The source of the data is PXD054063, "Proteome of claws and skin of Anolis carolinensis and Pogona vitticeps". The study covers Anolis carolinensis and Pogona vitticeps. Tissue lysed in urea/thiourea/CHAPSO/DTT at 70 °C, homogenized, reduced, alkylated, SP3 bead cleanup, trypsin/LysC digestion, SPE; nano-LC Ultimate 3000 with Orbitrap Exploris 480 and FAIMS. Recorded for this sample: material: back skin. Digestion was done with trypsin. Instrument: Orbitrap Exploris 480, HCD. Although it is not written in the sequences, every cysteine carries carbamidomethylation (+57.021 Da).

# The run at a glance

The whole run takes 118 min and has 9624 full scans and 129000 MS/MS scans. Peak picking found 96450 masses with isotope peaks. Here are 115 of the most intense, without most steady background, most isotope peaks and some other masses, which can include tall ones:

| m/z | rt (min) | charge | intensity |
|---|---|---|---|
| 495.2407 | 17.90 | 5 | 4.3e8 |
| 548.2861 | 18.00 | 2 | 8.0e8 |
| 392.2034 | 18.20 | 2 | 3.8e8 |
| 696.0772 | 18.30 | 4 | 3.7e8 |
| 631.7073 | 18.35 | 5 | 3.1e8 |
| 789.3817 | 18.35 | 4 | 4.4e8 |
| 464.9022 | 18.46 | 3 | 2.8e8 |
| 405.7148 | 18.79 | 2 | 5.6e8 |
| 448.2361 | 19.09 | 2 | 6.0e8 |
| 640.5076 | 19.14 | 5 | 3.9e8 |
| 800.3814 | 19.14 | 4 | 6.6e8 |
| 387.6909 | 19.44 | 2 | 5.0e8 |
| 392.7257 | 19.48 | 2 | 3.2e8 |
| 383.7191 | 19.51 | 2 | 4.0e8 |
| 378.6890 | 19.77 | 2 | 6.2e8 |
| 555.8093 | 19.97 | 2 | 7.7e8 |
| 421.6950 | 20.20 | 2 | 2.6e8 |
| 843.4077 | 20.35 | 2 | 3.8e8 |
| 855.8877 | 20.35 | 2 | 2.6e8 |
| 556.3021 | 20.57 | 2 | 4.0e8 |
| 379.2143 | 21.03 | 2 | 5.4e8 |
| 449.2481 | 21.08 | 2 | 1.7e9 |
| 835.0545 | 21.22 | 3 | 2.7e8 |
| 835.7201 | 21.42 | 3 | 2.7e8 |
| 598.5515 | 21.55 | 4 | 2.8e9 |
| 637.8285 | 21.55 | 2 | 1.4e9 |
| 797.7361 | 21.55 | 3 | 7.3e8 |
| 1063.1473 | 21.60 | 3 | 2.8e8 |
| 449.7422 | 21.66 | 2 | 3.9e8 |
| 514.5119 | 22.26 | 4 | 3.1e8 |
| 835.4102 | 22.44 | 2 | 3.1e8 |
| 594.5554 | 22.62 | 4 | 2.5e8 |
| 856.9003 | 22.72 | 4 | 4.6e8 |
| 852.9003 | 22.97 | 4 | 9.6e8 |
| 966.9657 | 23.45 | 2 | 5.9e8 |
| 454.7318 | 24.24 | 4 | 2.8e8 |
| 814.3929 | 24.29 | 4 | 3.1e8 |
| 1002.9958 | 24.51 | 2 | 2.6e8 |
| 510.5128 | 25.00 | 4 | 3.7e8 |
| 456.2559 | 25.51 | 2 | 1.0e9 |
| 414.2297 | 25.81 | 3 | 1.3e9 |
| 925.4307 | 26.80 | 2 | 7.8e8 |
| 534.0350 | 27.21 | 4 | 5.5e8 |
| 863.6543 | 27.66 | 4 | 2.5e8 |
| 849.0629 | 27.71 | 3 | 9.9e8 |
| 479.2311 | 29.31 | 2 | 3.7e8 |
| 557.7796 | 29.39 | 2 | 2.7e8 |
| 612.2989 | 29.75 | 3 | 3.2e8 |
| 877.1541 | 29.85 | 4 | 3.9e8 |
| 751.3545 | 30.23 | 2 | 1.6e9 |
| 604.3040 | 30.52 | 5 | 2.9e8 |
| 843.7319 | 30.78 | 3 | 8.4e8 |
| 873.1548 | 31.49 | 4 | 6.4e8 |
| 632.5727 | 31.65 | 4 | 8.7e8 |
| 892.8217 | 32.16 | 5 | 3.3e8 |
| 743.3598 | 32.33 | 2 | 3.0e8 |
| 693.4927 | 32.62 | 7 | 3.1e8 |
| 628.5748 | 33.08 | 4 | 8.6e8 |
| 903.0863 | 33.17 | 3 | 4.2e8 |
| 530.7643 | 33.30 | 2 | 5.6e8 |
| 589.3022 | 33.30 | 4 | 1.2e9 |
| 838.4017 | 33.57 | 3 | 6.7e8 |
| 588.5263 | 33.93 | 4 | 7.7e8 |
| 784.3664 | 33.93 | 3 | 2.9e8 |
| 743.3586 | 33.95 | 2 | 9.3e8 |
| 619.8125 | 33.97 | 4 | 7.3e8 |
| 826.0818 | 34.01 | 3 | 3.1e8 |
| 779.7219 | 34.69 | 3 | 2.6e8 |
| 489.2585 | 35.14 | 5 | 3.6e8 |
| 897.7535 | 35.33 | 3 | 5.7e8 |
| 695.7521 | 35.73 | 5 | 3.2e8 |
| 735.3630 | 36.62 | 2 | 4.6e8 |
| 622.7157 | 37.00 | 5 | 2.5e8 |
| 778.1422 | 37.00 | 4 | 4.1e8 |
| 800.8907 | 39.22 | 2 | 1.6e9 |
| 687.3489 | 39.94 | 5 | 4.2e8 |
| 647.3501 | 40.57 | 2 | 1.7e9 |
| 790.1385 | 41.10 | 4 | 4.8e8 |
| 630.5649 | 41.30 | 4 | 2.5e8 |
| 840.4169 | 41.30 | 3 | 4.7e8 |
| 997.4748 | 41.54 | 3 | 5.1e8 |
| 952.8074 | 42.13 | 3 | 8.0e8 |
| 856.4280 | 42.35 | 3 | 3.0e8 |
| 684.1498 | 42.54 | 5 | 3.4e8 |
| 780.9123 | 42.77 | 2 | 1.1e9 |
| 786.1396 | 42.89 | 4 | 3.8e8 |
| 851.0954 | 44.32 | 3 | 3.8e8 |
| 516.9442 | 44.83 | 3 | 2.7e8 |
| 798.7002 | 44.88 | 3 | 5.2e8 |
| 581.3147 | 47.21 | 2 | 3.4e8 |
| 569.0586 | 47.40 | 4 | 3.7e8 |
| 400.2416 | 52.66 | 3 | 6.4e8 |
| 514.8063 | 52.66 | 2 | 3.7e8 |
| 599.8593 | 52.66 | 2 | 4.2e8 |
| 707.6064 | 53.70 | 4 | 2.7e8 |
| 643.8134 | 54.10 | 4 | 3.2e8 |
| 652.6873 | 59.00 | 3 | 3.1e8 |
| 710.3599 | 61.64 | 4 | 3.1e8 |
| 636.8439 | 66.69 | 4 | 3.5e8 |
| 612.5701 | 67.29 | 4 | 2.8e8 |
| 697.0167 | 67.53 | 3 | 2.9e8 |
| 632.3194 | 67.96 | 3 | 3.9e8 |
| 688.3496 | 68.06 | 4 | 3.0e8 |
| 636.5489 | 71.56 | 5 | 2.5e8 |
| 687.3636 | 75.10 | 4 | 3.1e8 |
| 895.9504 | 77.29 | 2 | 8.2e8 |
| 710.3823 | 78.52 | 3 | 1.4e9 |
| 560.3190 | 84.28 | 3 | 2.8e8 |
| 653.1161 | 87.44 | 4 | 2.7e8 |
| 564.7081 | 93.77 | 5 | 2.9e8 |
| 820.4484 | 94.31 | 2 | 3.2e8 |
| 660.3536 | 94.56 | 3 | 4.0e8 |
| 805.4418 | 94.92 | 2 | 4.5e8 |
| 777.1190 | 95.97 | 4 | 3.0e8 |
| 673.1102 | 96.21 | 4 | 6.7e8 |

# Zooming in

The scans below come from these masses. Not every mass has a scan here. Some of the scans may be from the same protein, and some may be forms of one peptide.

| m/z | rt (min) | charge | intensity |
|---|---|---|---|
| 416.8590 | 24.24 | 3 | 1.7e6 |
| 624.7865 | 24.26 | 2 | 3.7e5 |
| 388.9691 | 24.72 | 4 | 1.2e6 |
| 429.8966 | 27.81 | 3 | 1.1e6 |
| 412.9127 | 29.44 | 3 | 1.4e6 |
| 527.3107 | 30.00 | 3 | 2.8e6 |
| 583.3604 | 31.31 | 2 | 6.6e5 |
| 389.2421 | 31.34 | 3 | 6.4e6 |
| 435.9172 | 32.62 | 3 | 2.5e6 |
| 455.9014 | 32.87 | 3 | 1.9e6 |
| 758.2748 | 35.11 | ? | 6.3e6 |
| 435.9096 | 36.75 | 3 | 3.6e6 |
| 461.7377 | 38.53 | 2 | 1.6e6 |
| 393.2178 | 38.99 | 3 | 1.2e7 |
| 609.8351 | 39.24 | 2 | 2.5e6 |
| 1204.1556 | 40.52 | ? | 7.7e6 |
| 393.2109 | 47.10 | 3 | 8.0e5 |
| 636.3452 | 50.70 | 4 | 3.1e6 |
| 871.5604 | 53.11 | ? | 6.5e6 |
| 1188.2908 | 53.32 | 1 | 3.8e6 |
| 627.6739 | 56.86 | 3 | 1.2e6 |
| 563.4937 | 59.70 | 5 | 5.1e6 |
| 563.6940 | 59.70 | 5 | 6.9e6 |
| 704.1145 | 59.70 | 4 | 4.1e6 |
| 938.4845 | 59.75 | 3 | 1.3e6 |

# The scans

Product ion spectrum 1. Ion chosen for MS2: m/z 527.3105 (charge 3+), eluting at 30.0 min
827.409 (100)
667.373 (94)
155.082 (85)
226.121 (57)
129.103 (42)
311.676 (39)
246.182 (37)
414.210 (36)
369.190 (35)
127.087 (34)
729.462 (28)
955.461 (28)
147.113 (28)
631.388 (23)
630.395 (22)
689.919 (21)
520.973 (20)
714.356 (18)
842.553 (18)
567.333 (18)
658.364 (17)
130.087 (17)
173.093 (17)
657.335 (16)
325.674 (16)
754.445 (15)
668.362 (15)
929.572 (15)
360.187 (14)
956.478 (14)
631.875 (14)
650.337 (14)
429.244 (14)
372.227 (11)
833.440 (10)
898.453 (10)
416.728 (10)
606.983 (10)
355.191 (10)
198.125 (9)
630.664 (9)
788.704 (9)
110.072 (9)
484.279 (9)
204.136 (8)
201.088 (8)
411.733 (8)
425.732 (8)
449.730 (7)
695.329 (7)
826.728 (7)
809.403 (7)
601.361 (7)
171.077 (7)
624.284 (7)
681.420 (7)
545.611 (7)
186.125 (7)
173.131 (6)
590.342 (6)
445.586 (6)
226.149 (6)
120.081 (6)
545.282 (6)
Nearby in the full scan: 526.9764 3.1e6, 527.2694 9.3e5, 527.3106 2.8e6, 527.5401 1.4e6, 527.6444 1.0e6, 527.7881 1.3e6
Assignment: AEGRVHSLVLRDVK with an M+1 precursor
ID confidence: 0.99
Source protein: Titin (TTN, A0ABM5EUM0)
Peak assignments:
y1	147.113
y2	246.182
y5	630.395
y6	729.462
y7	842.553
y8	929.572
y12²⁺	689.919
y13²⁺	754.445
b2	201.088
b4	414.210
b6	650.337
b6²⁺	325.674
b7²⁺	369.190
b8²⁺	425.732
b12²⁺	667.373
y1-H2O	129.103
y1-NH3	130.087
b7-H2O²⁺	360.187
b8-NH3	833.440
b8-H2O²⁺	416.728
b12-H2O²⁺	658.364
a2	173.093
p-H2O³⁺	520.973
imm H	110.072

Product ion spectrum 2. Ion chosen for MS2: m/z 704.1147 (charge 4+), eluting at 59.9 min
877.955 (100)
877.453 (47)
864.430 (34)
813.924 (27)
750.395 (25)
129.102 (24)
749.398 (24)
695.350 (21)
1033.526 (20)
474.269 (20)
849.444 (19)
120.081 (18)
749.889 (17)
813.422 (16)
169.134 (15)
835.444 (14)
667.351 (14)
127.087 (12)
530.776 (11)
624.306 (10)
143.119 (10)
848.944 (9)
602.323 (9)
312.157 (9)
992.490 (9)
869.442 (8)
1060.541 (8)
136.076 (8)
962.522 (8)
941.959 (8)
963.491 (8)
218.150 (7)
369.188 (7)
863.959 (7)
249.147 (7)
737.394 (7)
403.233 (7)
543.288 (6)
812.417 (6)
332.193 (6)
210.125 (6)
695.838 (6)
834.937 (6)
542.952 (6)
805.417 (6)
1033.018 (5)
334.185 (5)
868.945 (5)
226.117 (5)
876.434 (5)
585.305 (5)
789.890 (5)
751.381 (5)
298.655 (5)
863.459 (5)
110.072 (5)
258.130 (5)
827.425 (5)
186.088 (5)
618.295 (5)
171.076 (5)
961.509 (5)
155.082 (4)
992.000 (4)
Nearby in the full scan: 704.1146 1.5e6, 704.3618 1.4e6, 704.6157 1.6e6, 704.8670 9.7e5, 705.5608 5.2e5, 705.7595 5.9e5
Assignment: RHCAVLYNVRLDQAGPVDFQAANAK
ID confidence: 0.99
Source protein: Titin (TTN, A0ABM5EUM0)
Peak assignments:
y2	218.150
y3	332.193
y4	403.233
y5	474.269
y6	602.323
y7	749.398
y8	864.430
y9	963.491
y10	1060.541
y10²⁺	530.776
b5	624.306
b6	737.394
b13²⁺	813.422
b14²⁺	848.944
b15²⁺	877.453
b15³⁺	585.305
b18²⁺	1033.018
y1-H2O	129.102
b15-NH3²⁺	868.945
int AGP	226.117
int PVD	312.157
imm H	110.072
imm F	120.081
imm Y	136.076
b13²⁺ M+1	813.924
b15-NH3²⁺ M+1	869.442

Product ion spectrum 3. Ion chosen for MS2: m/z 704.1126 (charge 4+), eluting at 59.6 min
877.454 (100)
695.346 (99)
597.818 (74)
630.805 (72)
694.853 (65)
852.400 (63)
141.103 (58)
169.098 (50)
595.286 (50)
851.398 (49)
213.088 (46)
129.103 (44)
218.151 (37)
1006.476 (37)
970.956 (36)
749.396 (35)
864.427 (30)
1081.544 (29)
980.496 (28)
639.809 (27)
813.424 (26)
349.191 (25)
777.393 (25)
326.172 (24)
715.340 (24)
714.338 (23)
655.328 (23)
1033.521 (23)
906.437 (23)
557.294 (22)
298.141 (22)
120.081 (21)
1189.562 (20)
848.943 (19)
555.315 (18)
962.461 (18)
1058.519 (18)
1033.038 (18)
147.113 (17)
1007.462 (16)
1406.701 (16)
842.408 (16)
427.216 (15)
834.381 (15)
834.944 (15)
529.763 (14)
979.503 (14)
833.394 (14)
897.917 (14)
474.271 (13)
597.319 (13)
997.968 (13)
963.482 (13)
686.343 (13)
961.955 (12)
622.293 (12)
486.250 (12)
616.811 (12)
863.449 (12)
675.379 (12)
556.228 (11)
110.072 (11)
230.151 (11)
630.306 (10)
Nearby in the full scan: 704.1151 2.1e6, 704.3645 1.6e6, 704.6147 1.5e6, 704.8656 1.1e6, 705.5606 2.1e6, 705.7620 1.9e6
Same precursor as scan 2 and at about the same time. Shared peaks include scan 2's b14²⁺, b15²⁺, b18²⁺, y2, y5, y7, y8 and y9.
Assignment: RHCAVLYNVRLDQAGPVDFQAANAK
ID confidence: 0.90
Source protein: Titin (TTN, A0ABM5EUM0)
Peak assignments:
y1	147.113
y2	218.151
y5	474.271
y7	749.396
y8	864.427
y9	963.482
b9²⁺	557.294
b13²⁺	813.424
b14²⁺	848.943
b15²⁺	877.454
b18²⁺	1033.038
y1-H2O	129.103
imm H	110.072
imm F	120.081

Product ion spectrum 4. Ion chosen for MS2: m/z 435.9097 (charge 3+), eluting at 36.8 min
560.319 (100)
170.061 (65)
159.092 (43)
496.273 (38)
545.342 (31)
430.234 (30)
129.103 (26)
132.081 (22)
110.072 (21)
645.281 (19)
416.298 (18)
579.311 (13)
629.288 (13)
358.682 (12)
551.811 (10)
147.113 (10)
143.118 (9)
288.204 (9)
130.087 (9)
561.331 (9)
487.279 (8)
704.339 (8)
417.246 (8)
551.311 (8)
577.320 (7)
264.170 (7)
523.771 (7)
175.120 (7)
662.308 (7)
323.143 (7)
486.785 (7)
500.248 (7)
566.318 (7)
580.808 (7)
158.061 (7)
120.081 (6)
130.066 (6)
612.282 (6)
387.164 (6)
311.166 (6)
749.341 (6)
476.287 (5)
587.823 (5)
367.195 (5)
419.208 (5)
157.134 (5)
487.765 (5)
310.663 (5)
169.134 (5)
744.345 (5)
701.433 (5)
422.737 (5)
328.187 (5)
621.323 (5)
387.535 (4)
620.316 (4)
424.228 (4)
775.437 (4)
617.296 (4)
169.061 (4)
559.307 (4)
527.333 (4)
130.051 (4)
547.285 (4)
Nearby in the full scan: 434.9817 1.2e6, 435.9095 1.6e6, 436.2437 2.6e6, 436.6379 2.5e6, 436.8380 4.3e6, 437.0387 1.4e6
Assignment: WFRDGVEIRK
ID confidence: 0.98
Source protein: Titin (TTN, A0ABM5EUM0)
Peak assignments:
y1	147.113
y3	416.298
y4	545.342
y6	701.433
y8²⁺	486.785
y9²⁺	560.319
b5	662.308
y1-H2O	129.103
y1-NH3	130.087
y4-H2O	527.333
y4-H2O²⁺	264.170
y9-H2O²⁺	551.311
y9-NH3²⁺	551.811
b5-NH3	645.281
b5-NH3²⁺	323.143
b6-NH3	744.345
p-NH3³⁺	430.234
int FRD	419.208
imm F	120.081
imm W	159.092

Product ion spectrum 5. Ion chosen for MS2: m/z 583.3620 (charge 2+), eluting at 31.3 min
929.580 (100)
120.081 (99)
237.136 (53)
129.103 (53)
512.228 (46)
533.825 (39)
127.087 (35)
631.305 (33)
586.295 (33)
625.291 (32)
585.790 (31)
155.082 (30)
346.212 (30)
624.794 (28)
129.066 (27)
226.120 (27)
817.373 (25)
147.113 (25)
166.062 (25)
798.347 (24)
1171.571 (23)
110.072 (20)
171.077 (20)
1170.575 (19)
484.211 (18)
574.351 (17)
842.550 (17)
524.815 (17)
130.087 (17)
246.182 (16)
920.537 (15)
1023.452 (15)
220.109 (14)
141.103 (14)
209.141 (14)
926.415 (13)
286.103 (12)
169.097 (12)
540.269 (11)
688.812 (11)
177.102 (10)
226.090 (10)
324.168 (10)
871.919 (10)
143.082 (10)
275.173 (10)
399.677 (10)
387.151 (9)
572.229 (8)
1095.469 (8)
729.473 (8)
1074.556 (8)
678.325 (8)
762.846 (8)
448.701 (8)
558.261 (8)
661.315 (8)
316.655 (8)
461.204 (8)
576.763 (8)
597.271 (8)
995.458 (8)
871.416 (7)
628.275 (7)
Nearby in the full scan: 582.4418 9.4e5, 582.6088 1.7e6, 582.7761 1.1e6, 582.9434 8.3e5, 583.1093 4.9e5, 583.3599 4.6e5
Assignment: VHSLVLRDVK
ID confidence: 0.99
Source protein: Titin (TTN, A0ABM5EUM0)
Peak assignments:
y1	147.113
y2	246.182
y7	842.550
y8	929.580
y9²⁺	533.825
b2	237.136
b3	324.168
b8	920.537
y1-H2O	129.103
y1-NH3	130.087
y9-H2O²⁺	524.815
a2	209.141
p-H2O²⁺	574.351
imm H	110.072

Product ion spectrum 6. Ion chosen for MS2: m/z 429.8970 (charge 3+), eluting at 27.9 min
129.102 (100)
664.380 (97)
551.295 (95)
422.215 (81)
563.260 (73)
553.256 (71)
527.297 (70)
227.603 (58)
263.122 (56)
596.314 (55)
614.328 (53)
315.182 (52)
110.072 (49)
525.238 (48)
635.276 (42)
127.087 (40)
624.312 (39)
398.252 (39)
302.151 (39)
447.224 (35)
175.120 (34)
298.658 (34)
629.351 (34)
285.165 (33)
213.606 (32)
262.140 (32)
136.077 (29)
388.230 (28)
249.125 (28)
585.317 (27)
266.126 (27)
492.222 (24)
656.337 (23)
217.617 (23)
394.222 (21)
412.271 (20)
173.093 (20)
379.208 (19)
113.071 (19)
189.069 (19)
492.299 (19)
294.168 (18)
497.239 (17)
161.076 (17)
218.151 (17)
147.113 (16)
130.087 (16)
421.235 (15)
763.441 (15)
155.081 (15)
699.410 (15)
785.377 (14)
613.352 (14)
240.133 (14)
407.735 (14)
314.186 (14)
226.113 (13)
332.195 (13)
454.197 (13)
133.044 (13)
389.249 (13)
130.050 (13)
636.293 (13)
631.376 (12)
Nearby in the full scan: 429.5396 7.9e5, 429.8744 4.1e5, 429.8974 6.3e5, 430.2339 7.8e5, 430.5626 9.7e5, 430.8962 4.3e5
Assignment: RHCAVLYNVR
ID confidence: 0.99
Source protein: Titin (TTN, A0ABM5EUM0)
Peak assignments:
y1	175.120
y3	388.230
y4	551.295
y5	664.380
y6	763.441
b2	294.168
b3	454.197
b3²⁺	227.603
b4	525.238
b4²⁺	263.122
b5	624.312
a4	497.239
a5	596.314
imm H	110.072
imm C(cam)	133.044
imm Y	136.077

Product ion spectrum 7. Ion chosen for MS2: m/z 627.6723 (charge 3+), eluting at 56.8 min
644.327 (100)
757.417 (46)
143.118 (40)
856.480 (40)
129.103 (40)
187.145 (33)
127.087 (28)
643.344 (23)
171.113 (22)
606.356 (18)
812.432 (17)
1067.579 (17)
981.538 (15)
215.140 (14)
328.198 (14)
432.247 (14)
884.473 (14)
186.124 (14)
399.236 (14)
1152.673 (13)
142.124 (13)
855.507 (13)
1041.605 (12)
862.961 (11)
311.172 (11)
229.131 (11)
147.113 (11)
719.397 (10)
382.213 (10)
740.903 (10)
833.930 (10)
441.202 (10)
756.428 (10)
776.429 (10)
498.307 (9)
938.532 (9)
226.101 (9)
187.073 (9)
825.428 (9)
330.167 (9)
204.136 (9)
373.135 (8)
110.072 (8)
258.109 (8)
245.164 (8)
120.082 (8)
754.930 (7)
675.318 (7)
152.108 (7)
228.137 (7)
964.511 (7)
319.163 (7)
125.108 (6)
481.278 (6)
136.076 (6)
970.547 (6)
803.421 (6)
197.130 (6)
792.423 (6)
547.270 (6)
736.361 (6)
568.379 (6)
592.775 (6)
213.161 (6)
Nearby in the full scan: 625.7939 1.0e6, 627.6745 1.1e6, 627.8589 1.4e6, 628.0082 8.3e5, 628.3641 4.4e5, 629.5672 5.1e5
Assignment: LTDAGEVTLTAKDFK(carb)TK
ID confidence: 0.30
Also possible: LTDAGEVTLTAK(carb)DFKTK 0.10
Source protein: Titin (TTN, A0ABM5EUM0), if the peptide is right
Peak assignments (first sequence):
y1	147.113
y8	981.538
y13²⁺	740.903
y14²⁺	776.429
y15²⁺	833.930
y16²⁺	884.473
b2	215.140
b3	330.167
y1-H2O	129.103
y6-NH3	792.423
y8-NH3	964.511
y15-NH3²⁺	825.428
b2-H2O	197.130
a2	187.145
imm F	120.082

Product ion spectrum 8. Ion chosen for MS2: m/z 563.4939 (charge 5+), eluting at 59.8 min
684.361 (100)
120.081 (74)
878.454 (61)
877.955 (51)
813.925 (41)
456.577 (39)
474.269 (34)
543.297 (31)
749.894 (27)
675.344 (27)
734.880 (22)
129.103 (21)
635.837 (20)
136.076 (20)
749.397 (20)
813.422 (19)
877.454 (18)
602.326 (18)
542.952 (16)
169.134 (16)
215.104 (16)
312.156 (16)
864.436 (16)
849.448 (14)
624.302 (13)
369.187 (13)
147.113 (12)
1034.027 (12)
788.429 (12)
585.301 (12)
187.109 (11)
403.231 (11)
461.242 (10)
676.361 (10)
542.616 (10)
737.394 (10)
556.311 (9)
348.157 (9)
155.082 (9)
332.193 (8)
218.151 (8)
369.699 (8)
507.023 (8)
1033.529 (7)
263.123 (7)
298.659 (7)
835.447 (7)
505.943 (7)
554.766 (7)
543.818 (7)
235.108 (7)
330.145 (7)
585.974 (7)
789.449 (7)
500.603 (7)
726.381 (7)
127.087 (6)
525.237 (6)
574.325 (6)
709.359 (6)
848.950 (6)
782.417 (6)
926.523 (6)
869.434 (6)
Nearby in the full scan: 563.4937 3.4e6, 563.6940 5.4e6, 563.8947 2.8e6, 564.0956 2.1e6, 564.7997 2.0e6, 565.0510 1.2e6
Same neutral mass as scan 2, in a different charge state and at about the same time. Recurring here: scan 2's b15²⁺, b15³⁺, y2, y3, y4, y5, y6 and y7.
Assignment: RHCAVLYNVRLDQAGPVDFQAANAK
ID confidence: 0.99
Source protein: Titin (TTN, A0ABM5EUM0)
Peak assignments:
y1	147.113
y2	218.151
y3	332.193
y4	403.231
y5	474.269
y6	602.326
y7	749.397
b4	525.237
b4²⁺	263.123
b5	624.302
b6	737.394
b13²⁺	813.422
b13³⁺	542.616
b14²⁺	848.950
b15²⁺	877.454
b15³⁺	585.301
y1-H2O	129.103
int PVD	312.156
imm F	120.081
imm Y	136.076
b13³⁺ M+1	542.952

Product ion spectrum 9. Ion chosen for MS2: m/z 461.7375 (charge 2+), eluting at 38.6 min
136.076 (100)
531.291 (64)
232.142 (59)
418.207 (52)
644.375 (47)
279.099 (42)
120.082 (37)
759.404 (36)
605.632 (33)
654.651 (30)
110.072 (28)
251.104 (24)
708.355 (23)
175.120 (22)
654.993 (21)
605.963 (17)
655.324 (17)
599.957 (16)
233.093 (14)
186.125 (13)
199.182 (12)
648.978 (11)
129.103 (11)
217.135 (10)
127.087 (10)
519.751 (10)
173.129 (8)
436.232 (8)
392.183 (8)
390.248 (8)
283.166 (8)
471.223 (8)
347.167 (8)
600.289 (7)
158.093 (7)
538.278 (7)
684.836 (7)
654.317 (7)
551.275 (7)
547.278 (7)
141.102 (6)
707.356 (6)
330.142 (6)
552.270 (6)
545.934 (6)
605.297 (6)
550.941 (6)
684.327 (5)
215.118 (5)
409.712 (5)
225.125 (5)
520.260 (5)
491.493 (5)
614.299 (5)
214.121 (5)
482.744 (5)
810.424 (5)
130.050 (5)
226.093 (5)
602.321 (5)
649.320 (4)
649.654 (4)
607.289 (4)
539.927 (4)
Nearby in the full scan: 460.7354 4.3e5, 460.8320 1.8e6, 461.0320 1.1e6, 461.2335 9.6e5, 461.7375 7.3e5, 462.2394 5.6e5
Assignment: YDIIADGR
ID confidence: 0.99
Source protein: Titin (TTN, A0ABM5EUM0)
Peak assignments:
y1	175.120
y2	232.142
y3	347.167
y4	418.207
y5	531.291
y6	644.375
y7	759.404
b2	279.099
b3	392.183
y1-NH3	158.093
y2-NH3	215.118
y3-NH3	330.142
a2	251.104
imm Y	136.076

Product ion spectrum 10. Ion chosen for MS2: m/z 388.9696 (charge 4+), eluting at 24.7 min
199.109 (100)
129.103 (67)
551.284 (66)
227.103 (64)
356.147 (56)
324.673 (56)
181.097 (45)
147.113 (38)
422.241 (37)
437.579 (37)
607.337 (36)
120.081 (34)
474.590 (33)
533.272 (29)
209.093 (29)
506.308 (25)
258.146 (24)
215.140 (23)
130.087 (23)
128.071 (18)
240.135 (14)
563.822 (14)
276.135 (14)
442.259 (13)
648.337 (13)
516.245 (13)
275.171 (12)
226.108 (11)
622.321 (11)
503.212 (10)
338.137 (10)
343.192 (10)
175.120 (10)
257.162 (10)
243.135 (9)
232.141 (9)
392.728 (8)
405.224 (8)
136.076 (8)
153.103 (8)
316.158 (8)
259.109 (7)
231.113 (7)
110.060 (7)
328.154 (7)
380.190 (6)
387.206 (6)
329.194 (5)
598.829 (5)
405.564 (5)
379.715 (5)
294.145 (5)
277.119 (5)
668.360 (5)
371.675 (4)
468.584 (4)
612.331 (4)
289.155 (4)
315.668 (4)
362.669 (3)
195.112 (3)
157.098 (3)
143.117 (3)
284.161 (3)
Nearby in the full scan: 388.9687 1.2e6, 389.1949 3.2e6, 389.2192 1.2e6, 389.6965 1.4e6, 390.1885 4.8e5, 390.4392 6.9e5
Assignment: LEPSDKVVPRAEGR
ID confidence: 0.99
Source protein: Titin (TTN, A0ABM5EUM0)
Peak assignments:
y1	175.120
y2	232.141
y3²⁺	181.097
y6²⁺	343.192
y7²⁺	392.728
y8²⁺	442.259
y9²⁺	506.308
y10²⁺	563.822
y11²⁺	607.337
y11³⁺	405.224
y12³⁺	437.579
b2	243.135
y11-NH3²⁺	598.829
a2	215.140

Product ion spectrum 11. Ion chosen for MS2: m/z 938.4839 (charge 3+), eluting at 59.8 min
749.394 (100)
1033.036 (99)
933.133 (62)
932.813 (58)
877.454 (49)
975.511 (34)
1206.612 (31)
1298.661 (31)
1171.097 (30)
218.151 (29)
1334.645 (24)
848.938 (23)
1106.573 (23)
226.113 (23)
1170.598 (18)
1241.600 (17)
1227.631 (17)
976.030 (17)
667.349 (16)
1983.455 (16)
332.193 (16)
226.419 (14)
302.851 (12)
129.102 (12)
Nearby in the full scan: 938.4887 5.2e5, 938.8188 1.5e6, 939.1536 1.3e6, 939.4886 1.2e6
Same neutral mass as scan 2, in a different charge state and at about the same time. Shared peaks include that scan's b14²⁺, b15²⁺, b18²⁺, y2, y3 and y7.
Assignment: RHCAVLYNVRLDQAGPVDFQAANAK
ID confidence: 0.90
Source protein: Titin (TTN, A0ABM5EUM0)
Peak assignments:
y2	218.151
y3	332.193
y7	749.394
b14²⁺	848.938
b15²⁺	877.454
b17²⁺	975.511
b18²⁺	1033.036
b19²⁺	1106.573
b20²⁺	1170.598
b22²⁺	1241.600
b23²⁺	1298.661
y1-H2O	129.102
p-NH3³⁺	932.813
b20²⁺ M+1	1171.097

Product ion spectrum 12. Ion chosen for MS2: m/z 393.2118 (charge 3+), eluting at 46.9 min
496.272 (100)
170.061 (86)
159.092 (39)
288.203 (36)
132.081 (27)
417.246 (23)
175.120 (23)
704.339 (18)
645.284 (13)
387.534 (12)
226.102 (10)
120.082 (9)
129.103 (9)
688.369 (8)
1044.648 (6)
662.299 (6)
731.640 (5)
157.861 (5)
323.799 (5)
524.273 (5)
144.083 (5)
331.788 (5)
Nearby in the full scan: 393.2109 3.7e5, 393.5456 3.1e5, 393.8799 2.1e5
Compared with scan 4, the neutral mass is about 128.09 Da lighter. Shared peaks include that scan's b5. Moved by the same mass, divided by the ion's charge: scan 4's y3 to 288.203 (y2 here), y4 to 417.246 (y3 here), y9²⁺ to 496.272 (y8²⁺ here).
Assignment: WFRDGVEIR
ID confidence: 0.98
Source protein: Titin (TTN, A0ABM5EUM0)
Peak assignments:
y1	175.120
y2	288.203
y3	417.246
y6	688.369
y8²⁺	496.272
b5	662.299
b5-NH3	645.284
p-NH3³⁺	387.534
imm F	120.082
imm W	159.092

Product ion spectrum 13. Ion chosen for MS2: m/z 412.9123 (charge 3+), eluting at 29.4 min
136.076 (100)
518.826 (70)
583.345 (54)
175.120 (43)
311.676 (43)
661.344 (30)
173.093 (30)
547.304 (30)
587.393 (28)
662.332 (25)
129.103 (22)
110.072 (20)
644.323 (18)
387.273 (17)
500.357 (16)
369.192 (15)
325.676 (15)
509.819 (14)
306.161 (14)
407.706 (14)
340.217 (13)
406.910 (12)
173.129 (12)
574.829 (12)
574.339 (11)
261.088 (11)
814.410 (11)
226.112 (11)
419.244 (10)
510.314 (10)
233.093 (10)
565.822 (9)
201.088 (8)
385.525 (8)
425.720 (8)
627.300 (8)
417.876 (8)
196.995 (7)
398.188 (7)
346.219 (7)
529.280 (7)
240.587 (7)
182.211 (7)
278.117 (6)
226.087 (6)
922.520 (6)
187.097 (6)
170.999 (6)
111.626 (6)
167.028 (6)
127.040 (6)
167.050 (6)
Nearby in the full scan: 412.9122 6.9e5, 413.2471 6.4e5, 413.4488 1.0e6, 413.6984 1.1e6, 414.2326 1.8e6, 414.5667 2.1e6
Assignment: AEGRVHSLVLR
ID confidence: 0.99
Source protein: Titin (TTN, A0ABM5EUM0)
Peak assignments:
y1	175.120
y3	387.273
y4	500.357
y5	587.393
y9²⁺	518.826
y9³⁺	346.219
y10²⁺	583.345
b2	201.088
b6²⁺	325.676
b7²⁺	369.192
y9-H2O²⁺	509.819
y9-NH3²⁺	510.314
y10-H2O²⁺	574.339
y10-NH3²⁺	574.829
a2	173.093
p-H2O³⁺	406.910
imm H	110.072

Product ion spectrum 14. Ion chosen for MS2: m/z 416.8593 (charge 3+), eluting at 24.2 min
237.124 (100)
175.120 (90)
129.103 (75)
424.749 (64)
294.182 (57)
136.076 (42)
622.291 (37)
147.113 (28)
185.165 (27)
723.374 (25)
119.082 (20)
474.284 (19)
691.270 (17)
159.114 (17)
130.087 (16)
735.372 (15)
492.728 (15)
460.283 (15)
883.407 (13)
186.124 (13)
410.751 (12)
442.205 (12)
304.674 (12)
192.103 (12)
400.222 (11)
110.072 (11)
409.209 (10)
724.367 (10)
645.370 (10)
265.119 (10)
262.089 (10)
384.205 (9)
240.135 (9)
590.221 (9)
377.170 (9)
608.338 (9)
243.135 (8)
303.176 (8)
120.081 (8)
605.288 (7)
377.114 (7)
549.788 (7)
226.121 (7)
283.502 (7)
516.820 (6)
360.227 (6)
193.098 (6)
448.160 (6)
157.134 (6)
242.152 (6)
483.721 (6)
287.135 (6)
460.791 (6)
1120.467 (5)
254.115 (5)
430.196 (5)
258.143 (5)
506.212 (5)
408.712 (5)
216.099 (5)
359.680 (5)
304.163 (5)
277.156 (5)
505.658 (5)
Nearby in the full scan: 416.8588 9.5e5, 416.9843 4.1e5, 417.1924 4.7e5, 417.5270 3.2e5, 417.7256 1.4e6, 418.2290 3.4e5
Assignment: TYTCDAKDFK
ID confidence: 0.99
Source protein: Titin (TTN, A0ABM5EUM0)
Peak assignments:
y1	147.113
y2	294.182
y3	409.209
y5	608.338
y5²⁺	304.674
y6	723.374
y7	883.407
y7²⁺	442.205
y8²⁺	492.728
b2	265.119
y1-H2O	129.103
y1-NH3	130.087
y2-NH3	277.156
y8-H2O²⁺	483.721
a2	237.124
int TCD	377.114
int DAKD	430.196
imm F	120.081
imm Y	136.076

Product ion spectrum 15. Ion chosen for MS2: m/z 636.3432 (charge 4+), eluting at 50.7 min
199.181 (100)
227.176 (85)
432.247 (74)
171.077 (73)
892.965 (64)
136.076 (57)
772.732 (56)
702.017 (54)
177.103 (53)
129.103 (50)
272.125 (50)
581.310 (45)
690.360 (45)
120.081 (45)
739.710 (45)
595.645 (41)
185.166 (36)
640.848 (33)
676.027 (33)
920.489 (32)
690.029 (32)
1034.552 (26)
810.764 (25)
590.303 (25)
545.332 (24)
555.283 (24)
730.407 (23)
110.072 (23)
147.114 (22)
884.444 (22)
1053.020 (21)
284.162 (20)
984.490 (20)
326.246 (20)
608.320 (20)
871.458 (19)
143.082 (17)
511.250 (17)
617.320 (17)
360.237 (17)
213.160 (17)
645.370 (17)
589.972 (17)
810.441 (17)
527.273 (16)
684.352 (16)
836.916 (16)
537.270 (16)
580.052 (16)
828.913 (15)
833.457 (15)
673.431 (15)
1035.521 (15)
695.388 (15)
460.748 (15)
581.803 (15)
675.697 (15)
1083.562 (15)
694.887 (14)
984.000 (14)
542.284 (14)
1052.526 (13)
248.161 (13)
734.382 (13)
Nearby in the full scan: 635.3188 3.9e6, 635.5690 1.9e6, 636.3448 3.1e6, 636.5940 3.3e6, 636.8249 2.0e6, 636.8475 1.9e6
Assignment: ILVIHNARLDDAGAYSCKLPSTK
ID confidence: 0.99
Source protein: Titin (TTN, A0ABM5EUM0)
Peak assignments:
y1	147.114
y2	248.161
y4	432.247
y5	545.332
y6	673.431
y7	833.457
y8	920.489
y8²⁺	460.748
y9	1083.562
y9²⁺	542.284
y18²⁺	984.000
y19²⁺	1052.526
y19³⁺	702.017
y20³⁺	739.710
y21³⁺	772.732
y22³⁺	810.441
b2	227.176
b3	326.246
b13²⁺	694.887
b14²⁺	730.407
y1-H2O	129.103
a2	199.181
int LV-CO	185.166
int LV	213.160
imm H	110.072
imm Y	136.076
b13²⁺ M+1	695.388
y19²⁺ M+1	1053.020

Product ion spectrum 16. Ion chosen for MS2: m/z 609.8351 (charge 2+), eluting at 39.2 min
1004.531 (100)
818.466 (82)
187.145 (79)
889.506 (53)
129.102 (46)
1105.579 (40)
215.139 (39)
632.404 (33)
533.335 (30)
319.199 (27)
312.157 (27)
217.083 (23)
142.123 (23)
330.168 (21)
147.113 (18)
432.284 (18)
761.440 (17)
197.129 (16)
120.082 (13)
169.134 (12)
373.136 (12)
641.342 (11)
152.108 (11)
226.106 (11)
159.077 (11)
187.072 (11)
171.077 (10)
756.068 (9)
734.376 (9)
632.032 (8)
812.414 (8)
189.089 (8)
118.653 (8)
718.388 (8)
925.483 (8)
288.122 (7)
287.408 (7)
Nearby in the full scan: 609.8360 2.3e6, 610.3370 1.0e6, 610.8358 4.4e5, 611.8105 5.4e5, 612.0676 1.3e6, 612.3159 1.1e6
Assignment: LTDAGEVTLTAK
ID confidence: 0.99
Source protein: Titin (TTN, A0ABM5EUM0)
Peak assignments:
y1	147.113
y3	319.199
y4	432.284
y5	533.335
y6	632.404
y7	761.440
y8	818.466
y9	889.506
y10	1004.531
y11	1105.579
b2	215.139
b3	330.168
y1-H2O	129.102
b2-H2O	197.129
b3-H2O	312.157
a2	187.145
int DA-CO	159.077
int DA	187.072
int TD-CO	189.089
int TD	217.083
int TDA	288.122
int DAGE	373.136

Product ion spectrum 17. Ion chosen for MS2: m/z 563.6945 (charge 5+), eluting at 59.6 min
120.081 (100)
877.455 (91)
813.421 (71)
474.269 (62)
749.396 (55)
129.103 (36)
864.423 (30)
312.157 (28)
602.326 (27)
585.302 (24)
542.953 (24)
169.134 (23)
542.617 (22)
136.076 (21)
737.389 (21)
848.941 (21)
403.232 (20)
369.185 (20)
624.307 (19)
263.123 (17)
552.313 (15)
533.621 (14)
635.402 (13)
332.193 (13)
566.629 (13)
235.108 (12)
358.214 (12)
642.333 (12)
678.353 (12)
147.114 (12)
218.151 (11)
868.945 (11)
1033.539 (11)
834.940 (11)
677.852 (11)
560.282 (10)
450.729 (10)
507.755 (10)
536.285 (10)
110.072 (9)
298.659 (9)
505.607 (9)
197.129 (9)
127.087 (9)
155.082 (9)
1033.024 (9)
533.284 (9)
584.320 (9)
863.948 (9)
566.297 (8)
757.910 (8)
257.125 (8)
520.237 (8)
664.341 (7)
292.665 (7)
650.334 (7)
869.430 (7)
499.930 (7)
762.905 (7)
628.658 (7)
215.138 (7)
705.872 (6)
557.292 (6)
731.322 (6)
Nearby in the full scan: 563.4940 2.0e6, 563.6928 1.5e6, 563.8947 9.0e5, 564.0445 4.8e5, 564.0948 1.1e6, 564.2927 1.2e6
Assignment: RHCAVLYNVRLDQAGPVDFQAANAK with an M+1 precursor
ID confidence: 0.99
Source protein: Titin (TTN, A0ABM5EUM0)
Peak assignments:
y1	147.114
y2	218.151
y3	332.193
y4	403.232
y5	474.269
y6	602.326
y7	749.396
y8	864.423
b4²⁺	263.123
b5	624.307
b6	737.389
b7²⁺	450.729
b8²⁺	507.755
b9²⁺	557.292
b12³⁺	499.930
b13²⁺	813.421
b13³⁺	542.617
b14²⁺	848.941
b14³⁺	566.297
b15²⁺	877.455
b15³⁺	585.302
b18²⁺	1033.024
y1-H2O	129.103
b15-NH3²⁺	868.945
int GP-CO	127.087
int GP	155.082
int PV-CO	169.134
int PV	197.129
int QAG	257.125
int PVD	312.157
int YNVR	533.284
imm H	110.072
imm F	120.081
imm Y	136.076
b13³⁺ M+1	542.953
b14³⁺ M+1	566.629

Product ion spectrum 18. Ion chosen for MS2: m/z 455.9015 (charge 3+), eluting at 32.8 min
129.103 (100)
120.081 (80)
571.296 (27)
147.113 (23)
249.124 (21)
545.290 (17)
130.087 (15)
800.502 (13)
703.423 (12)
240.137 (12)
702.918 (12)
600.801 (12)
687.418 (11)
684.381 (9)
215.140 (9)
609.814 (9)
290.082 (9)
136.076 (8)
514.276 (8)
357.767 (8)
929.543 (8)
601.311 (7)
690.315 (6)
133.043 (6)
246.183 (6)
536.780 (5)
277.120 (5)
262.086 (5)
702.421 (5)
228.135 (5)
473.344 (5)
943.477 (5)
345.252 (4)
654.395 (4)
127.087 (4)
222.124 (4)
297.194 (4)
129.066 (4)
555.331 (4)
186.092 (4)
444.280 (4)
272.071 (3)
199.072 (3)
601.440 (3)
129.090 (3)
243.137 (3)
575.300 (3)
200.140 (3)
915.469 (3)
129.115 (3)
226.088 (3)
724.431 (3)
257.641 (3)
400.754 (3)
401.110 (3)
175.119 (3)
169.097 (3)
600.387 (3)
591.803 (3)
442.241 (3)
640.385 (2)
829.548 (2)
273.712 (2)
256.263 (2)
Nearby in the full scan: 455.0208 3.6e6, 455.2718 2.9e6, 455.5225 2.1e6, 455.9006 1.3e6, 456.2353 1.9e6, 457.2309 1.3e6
Assignment: FECEISRPTVK
ID confidence: 0.99
Source protein: Titin (TTN, A0ABM5EUM0)
Peak assignments:
y1	147.113
y2	246.183
y4	444.280
y5	600.387
y6	687.418
y7	800.502
y7²⁺	400.754
y8	929.543
y9²⁺	545.290
y10²⁺	609.814
b2	277.120
y1-H2O	129.103
y1-NH3	130.087
y9-NH3²⁺	536.780
y10-H2O²⁺	600.801
a2	249.124
int EI-CO	215.140
int EI	243.137
int EC-CO	262.086
int EC-H2O	272.071
int EC	290.082
int SRPT	442.241
imm F	120.081
imm R	129.115
imm C(cam)	133.043

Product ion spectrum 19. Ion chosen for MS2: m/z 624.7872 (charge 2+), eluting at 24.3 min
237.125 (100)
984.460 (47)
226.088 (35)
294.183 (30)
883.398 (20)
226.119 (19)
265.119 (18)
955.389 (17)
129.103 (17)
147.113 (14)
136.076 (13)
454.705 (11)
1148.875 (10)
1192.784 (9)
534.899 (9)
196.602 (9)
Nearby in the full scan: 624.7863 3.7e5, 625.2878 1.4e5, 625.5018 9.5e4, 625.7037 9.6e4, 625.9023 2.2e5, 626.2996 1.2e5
The same neutral mass as scan 14, at another charge and at about the same time. The peaks in common include that scan's b2, y1, y2 and y7.
Assignment: TYTCDAKDFK
ID confidence: 0.90
Source protein: Titin (TTN, A0ABM5EUM0)
Peak assignments:
y1	147.113
y2	294.183
y7	883.398
y8	984.460
b2	265.119
b8	955.389
y1-H2O	129.103
a2	237.125
imm Y	136.076

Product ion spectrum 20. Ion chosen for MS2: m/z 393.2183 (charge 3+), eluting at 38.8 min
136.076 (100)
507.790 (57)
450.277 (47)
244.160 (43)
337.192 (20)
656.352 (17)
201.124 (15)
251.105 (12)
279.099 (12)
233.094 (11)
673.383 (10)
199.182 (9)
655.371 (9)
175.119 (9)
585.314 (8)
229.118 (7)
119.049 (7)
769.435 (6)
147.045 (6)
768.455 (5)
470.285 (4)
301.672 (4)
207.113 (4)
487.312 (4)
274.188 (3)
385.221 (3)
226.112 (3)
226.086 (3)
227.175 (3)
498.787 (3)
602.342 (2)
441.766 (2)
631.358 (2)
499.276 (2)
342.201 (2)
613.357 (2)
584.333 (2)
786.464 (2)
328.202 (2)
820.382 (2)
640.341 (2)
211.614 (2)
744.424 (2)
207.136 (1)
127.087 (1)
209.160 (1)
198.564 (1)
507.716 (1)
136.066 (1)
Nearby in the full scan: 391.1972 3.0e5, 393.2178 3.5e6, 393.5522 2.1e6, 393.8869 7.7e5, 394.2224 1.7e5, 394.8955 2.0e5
Against scan 9, this peptide measures about 255.17 Da heavier. The peaks in common include scan 9's b2 and y1. Shifted by that mass: that scan's y2 to 487.312 (y4 here), y3 to 602.342 (y5 here), y4 to 673.383 (y6 here), y5 to 786.464 (y7 here).
Assignment: YDIIADGRVR
ID confidence: 0.99
Source protein: Titin (TTN, A0ABM5EUM0)
Peak assignments:
y1	175.119
y2	274.188
y4	487.312
y4²⁺	244.160
y5	602.342
y5²⁺	301.672
y6	673.383
y6²⁺	337.192
y7	786.464
y8²⁺	450.277
y9²⁺	507.790
b2	279.099
y3-NH3²⁺	207.136
y4-NH3	470.285
y5-H2O	584.333
y5-NH3	585.314
y6-H2O	655.371
y6-NH3	656.352
y7-H2O	768.455
y7-NH3	769.435
y7-NH3²⁺	385.221
y8-NH3²⁺	441.766
y9-H2O²⁺	498.787
y9-NH3²⁺	499.276
a2	251.105
int II-CO	199.182
int DI-CO	201.124
int II	227.175
int DI	229.118
imm Y	136.076

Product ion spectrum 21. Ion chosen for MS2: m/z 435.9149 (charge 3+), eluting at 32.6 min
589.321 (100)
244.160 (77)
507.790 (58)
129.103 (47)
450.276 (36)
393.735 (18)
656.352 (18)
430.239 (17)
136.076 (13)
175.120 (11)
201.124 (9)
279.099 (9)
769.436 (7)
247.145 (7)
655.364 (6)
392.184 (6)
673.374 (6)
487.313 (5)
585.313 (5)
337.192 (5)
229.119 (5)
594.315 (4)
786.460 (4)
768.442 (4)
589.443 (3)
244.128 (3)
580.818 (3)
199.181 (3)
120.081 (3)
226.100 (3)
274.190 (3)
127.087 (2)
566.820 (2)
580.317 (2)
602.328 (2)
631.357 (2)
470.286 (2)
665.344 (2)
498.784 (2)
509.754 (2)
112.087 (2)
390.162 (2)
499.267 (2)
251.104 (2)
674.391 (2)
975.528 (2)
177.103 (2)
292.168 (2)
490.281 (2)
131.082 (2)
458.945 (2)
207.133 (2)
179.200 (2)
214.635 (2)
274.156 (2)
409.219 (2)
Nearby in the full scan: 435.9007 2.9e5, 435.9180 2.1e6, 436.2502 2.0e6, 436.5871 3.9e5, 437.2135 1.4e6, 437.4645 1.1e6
Relative to scan 20, this peptide measures about 128.09 Da heavier. Shared peaks include that scan's y2, y4, y4²⁺, y6, y6²⁺, y7, y8²⁺ and y9²⁺.
Assignment: KYDIIADGRVR
ID confidence: 0.99
Source protein: Titin (TTN, A0ABM5EUM0)
Peak assignments:
y1	175.120
y2	274.190
y4	487.313
y4²⁺	244.160
y6	673.374
y6²⁺	337.192
y7	786.460
y7²⁺	393.735
y8²⁺	450.276
y9²⁺	507.790
y10²⁺	589.321
b2	292.168
y3-NH3²⁺	207.133
y4-NH3	470.286
y5-NH3	585.313
y6-H2O	655.364
y6-NH3	656.352
y7-NH3	769.436
y9-H2O²⁺	498.784
y10-H2O²⁺	580.317
b2-H2O	274.156
p-NH3³⁺	430.239
int DI-CO	201.124
int DI	229.119
int YD-CO	251.104
int YD	279.099
int YDI	392.184
imm R-NH3	112.087
imm Y	136.076
y10-H2O²⁺ M+1	580.818

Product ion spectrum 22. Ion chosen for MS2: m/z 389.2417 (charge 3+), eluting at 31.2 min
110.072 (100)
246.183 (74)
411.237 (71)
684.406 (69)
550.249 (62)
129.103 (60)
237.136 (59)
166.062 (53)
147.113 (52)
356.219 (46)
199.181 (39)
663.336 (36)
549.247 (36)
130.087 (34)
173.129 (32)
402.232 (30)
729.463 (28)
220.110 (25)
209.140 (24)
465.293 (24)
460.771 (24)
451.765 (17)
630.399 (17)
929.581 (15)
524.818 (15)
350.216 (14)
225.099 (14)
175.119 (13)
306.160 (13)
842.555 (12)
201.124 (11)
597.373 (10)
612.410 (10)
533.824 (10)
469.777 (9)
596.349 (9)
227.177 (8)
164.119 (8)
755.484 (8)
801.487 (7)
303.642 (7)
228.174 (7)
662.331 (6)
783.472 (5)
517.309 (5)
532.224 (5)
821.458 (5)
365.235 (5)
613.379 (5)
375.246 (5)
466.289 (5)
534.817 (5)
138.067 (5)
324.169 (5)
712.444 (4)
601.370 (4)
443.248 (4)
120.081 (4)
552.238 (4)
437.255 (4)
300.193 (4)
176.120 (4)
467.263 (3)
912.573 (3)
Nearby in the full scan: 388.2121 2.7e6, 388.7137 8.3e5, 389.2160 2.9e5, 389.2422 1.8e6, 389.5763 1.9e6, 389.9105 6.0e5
Same neutral mass as scan 5, in a different charge state and at about the same time. Shared peaks include that scan's b2, b3, y1, y2, y7, y8 and y9²⁺.
Assignment: VHSLVLRDVK
ID confidence: 0.99
Source protein: Titin (TTN, A0ABM5EUM0)
Peak assignments:
y1	147.113
y2	246.183
y4	517.309
y5	630.399
y6	729.463
y6²⁺	365.235
y7	842.555
y8	929.581
y8²⁺	465.293
y9²⁺	533.824
y9³⁺	356.219
b2	237.136
b3	324.169
b4	437.255
b8²⁺	460.771
y1-H2O	129.103
y1-NH3	130.087
y6-NH3	712.444
y9-H2O²⁺	524.818
b3-H2O	306.160
b8-H2O²⁺	451.765
a2	209.140
int SL-CO	173.129
int SL	201.124
int HS	225.099
int SLV	300.193
imm H	110.072

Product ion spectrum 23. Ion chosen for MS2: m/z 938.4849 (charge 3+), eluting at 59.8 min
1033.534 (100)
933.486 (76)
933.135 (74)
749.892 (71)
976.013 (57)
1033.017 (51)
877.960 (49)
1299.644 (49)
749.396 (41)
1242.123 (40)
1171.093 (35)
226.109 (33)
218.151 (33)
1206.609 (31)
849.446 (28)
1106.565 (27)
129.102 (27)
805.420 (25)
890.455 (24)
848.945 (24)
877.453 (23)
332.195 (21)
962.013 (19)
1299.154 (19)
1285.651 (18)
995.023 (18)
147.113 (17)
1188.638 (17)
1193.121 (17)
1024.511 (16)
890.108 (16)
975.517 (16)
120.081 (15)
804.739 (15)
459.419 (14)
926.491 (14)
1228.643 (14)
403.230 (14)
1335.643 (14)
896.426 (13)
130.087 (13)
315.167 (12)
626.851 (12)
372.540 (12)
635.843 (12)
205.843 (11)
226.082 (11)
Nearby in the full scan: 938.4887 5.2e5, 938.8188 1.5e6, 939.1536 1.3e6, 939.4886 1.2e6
The same neutral mass as scan 8, at another charge and at about the same time. Recurring here: scan 8's b14²⁺, b15²⁺, y1, y2, y3, y4 and y7.
Assignment: RHCAVLYNVRLDQAGPVDFQAANAK
ID confidence: 0.90
Source protein: Titin (TTN, A0ABM5EUM0)
Peak assignments:
y1	147.113
y2	218.151
y3	332.195
y4	403.230
y7	749.396
b14²⁺	848.945
b15²⁺	877.453
b17²⁺	975.517
b18²⁺	1033.017
b19²⁺	1106.565
y1-H2O	129.102
y1-NH3	130.087
y3-NH3	315.167
y13-NH3	1299.644
b18-NH3²⁺	1024.511
imm F	120.081
b14²⁺ M+1	849.446

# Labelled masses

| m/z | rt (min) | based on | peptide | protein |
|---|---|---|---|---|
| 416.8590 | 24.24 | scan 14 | TYTCDAKDFK | TTN |
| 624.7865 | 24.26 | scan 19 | TYTCDAKDFK | TTN |
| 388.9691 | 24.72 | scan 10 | LEPSDKVVPRAEGR | TTN |
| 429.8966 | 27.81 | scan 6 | RHCAVLYNVR | TTN |
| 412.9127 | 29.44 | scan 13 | AEGRVHSLVLR | TTN |
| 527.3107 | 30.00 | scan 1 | AEGRVHSLVLRDVK with an M+1 precursor | TTN |
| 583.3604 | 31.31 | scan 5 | VHSLVLRDVK | TTN |
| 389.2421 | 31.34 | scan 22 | VHSLVLRDVK | TTN |
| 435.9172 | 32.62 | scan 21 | KYDIIADGRVR | TTN |
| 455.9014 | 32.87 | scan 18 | FECEISRPTVK | TTN |
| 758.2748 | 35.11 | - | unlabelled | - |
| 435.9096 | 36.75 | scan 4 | WFRDGVEIRK | TTN |
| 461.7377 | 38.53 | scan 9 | YDIIADGR | TTN |
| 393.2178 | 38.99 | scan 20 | YDIIADGRVR | TTN |
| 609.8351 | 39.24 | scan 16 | LTDAGEVTLTAK | TTN |
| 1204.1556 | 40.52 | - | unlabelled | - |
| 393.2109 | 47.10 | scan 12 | WFRDGVEIR | TTN |
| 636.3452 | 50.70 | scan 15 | ILVIHNARLDDAGAYSCKLPSTK | TTN |
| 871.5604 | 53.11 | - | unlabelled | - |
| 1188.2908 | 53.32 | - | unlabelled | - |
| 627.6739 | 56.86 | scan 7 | LTDAGEVTLTAKDFK(carb)TK (only a guess) | TTN, if the peptide is right |
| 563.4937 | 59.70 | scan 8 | RHCAVLYNVRLDQAGPVDFQAANAK | TTN |
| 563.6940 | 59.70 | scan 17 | RHCAVLYNVRLDQAGPVDFQAANAK with an M+1 precursor | TTN |
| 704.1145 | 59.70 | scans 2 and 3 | RHCAVLYNVRLDQAGPVDFQAANAK | TTN |
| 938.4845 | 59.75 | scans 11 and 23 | RHCAVLYNVRLDQAGPVDFQAANAK | TTN |

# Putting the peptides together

- Scans 1, 2, 3, 4, 5, 6, 8, 9, 10, 11, 12, 13, 14, 15, 16, 17, 18, 19, 20, 21, 22 and 23: 15 peptides of Titin (TTN, A0ABM5EUM0). These scans cover residues 14232-14256, 14307-14342, 14401-14411, 14425-14434, 14465-14475, 14478-14487 and 14590-14612 of its 35318 residues. Scan 7 may belong here too.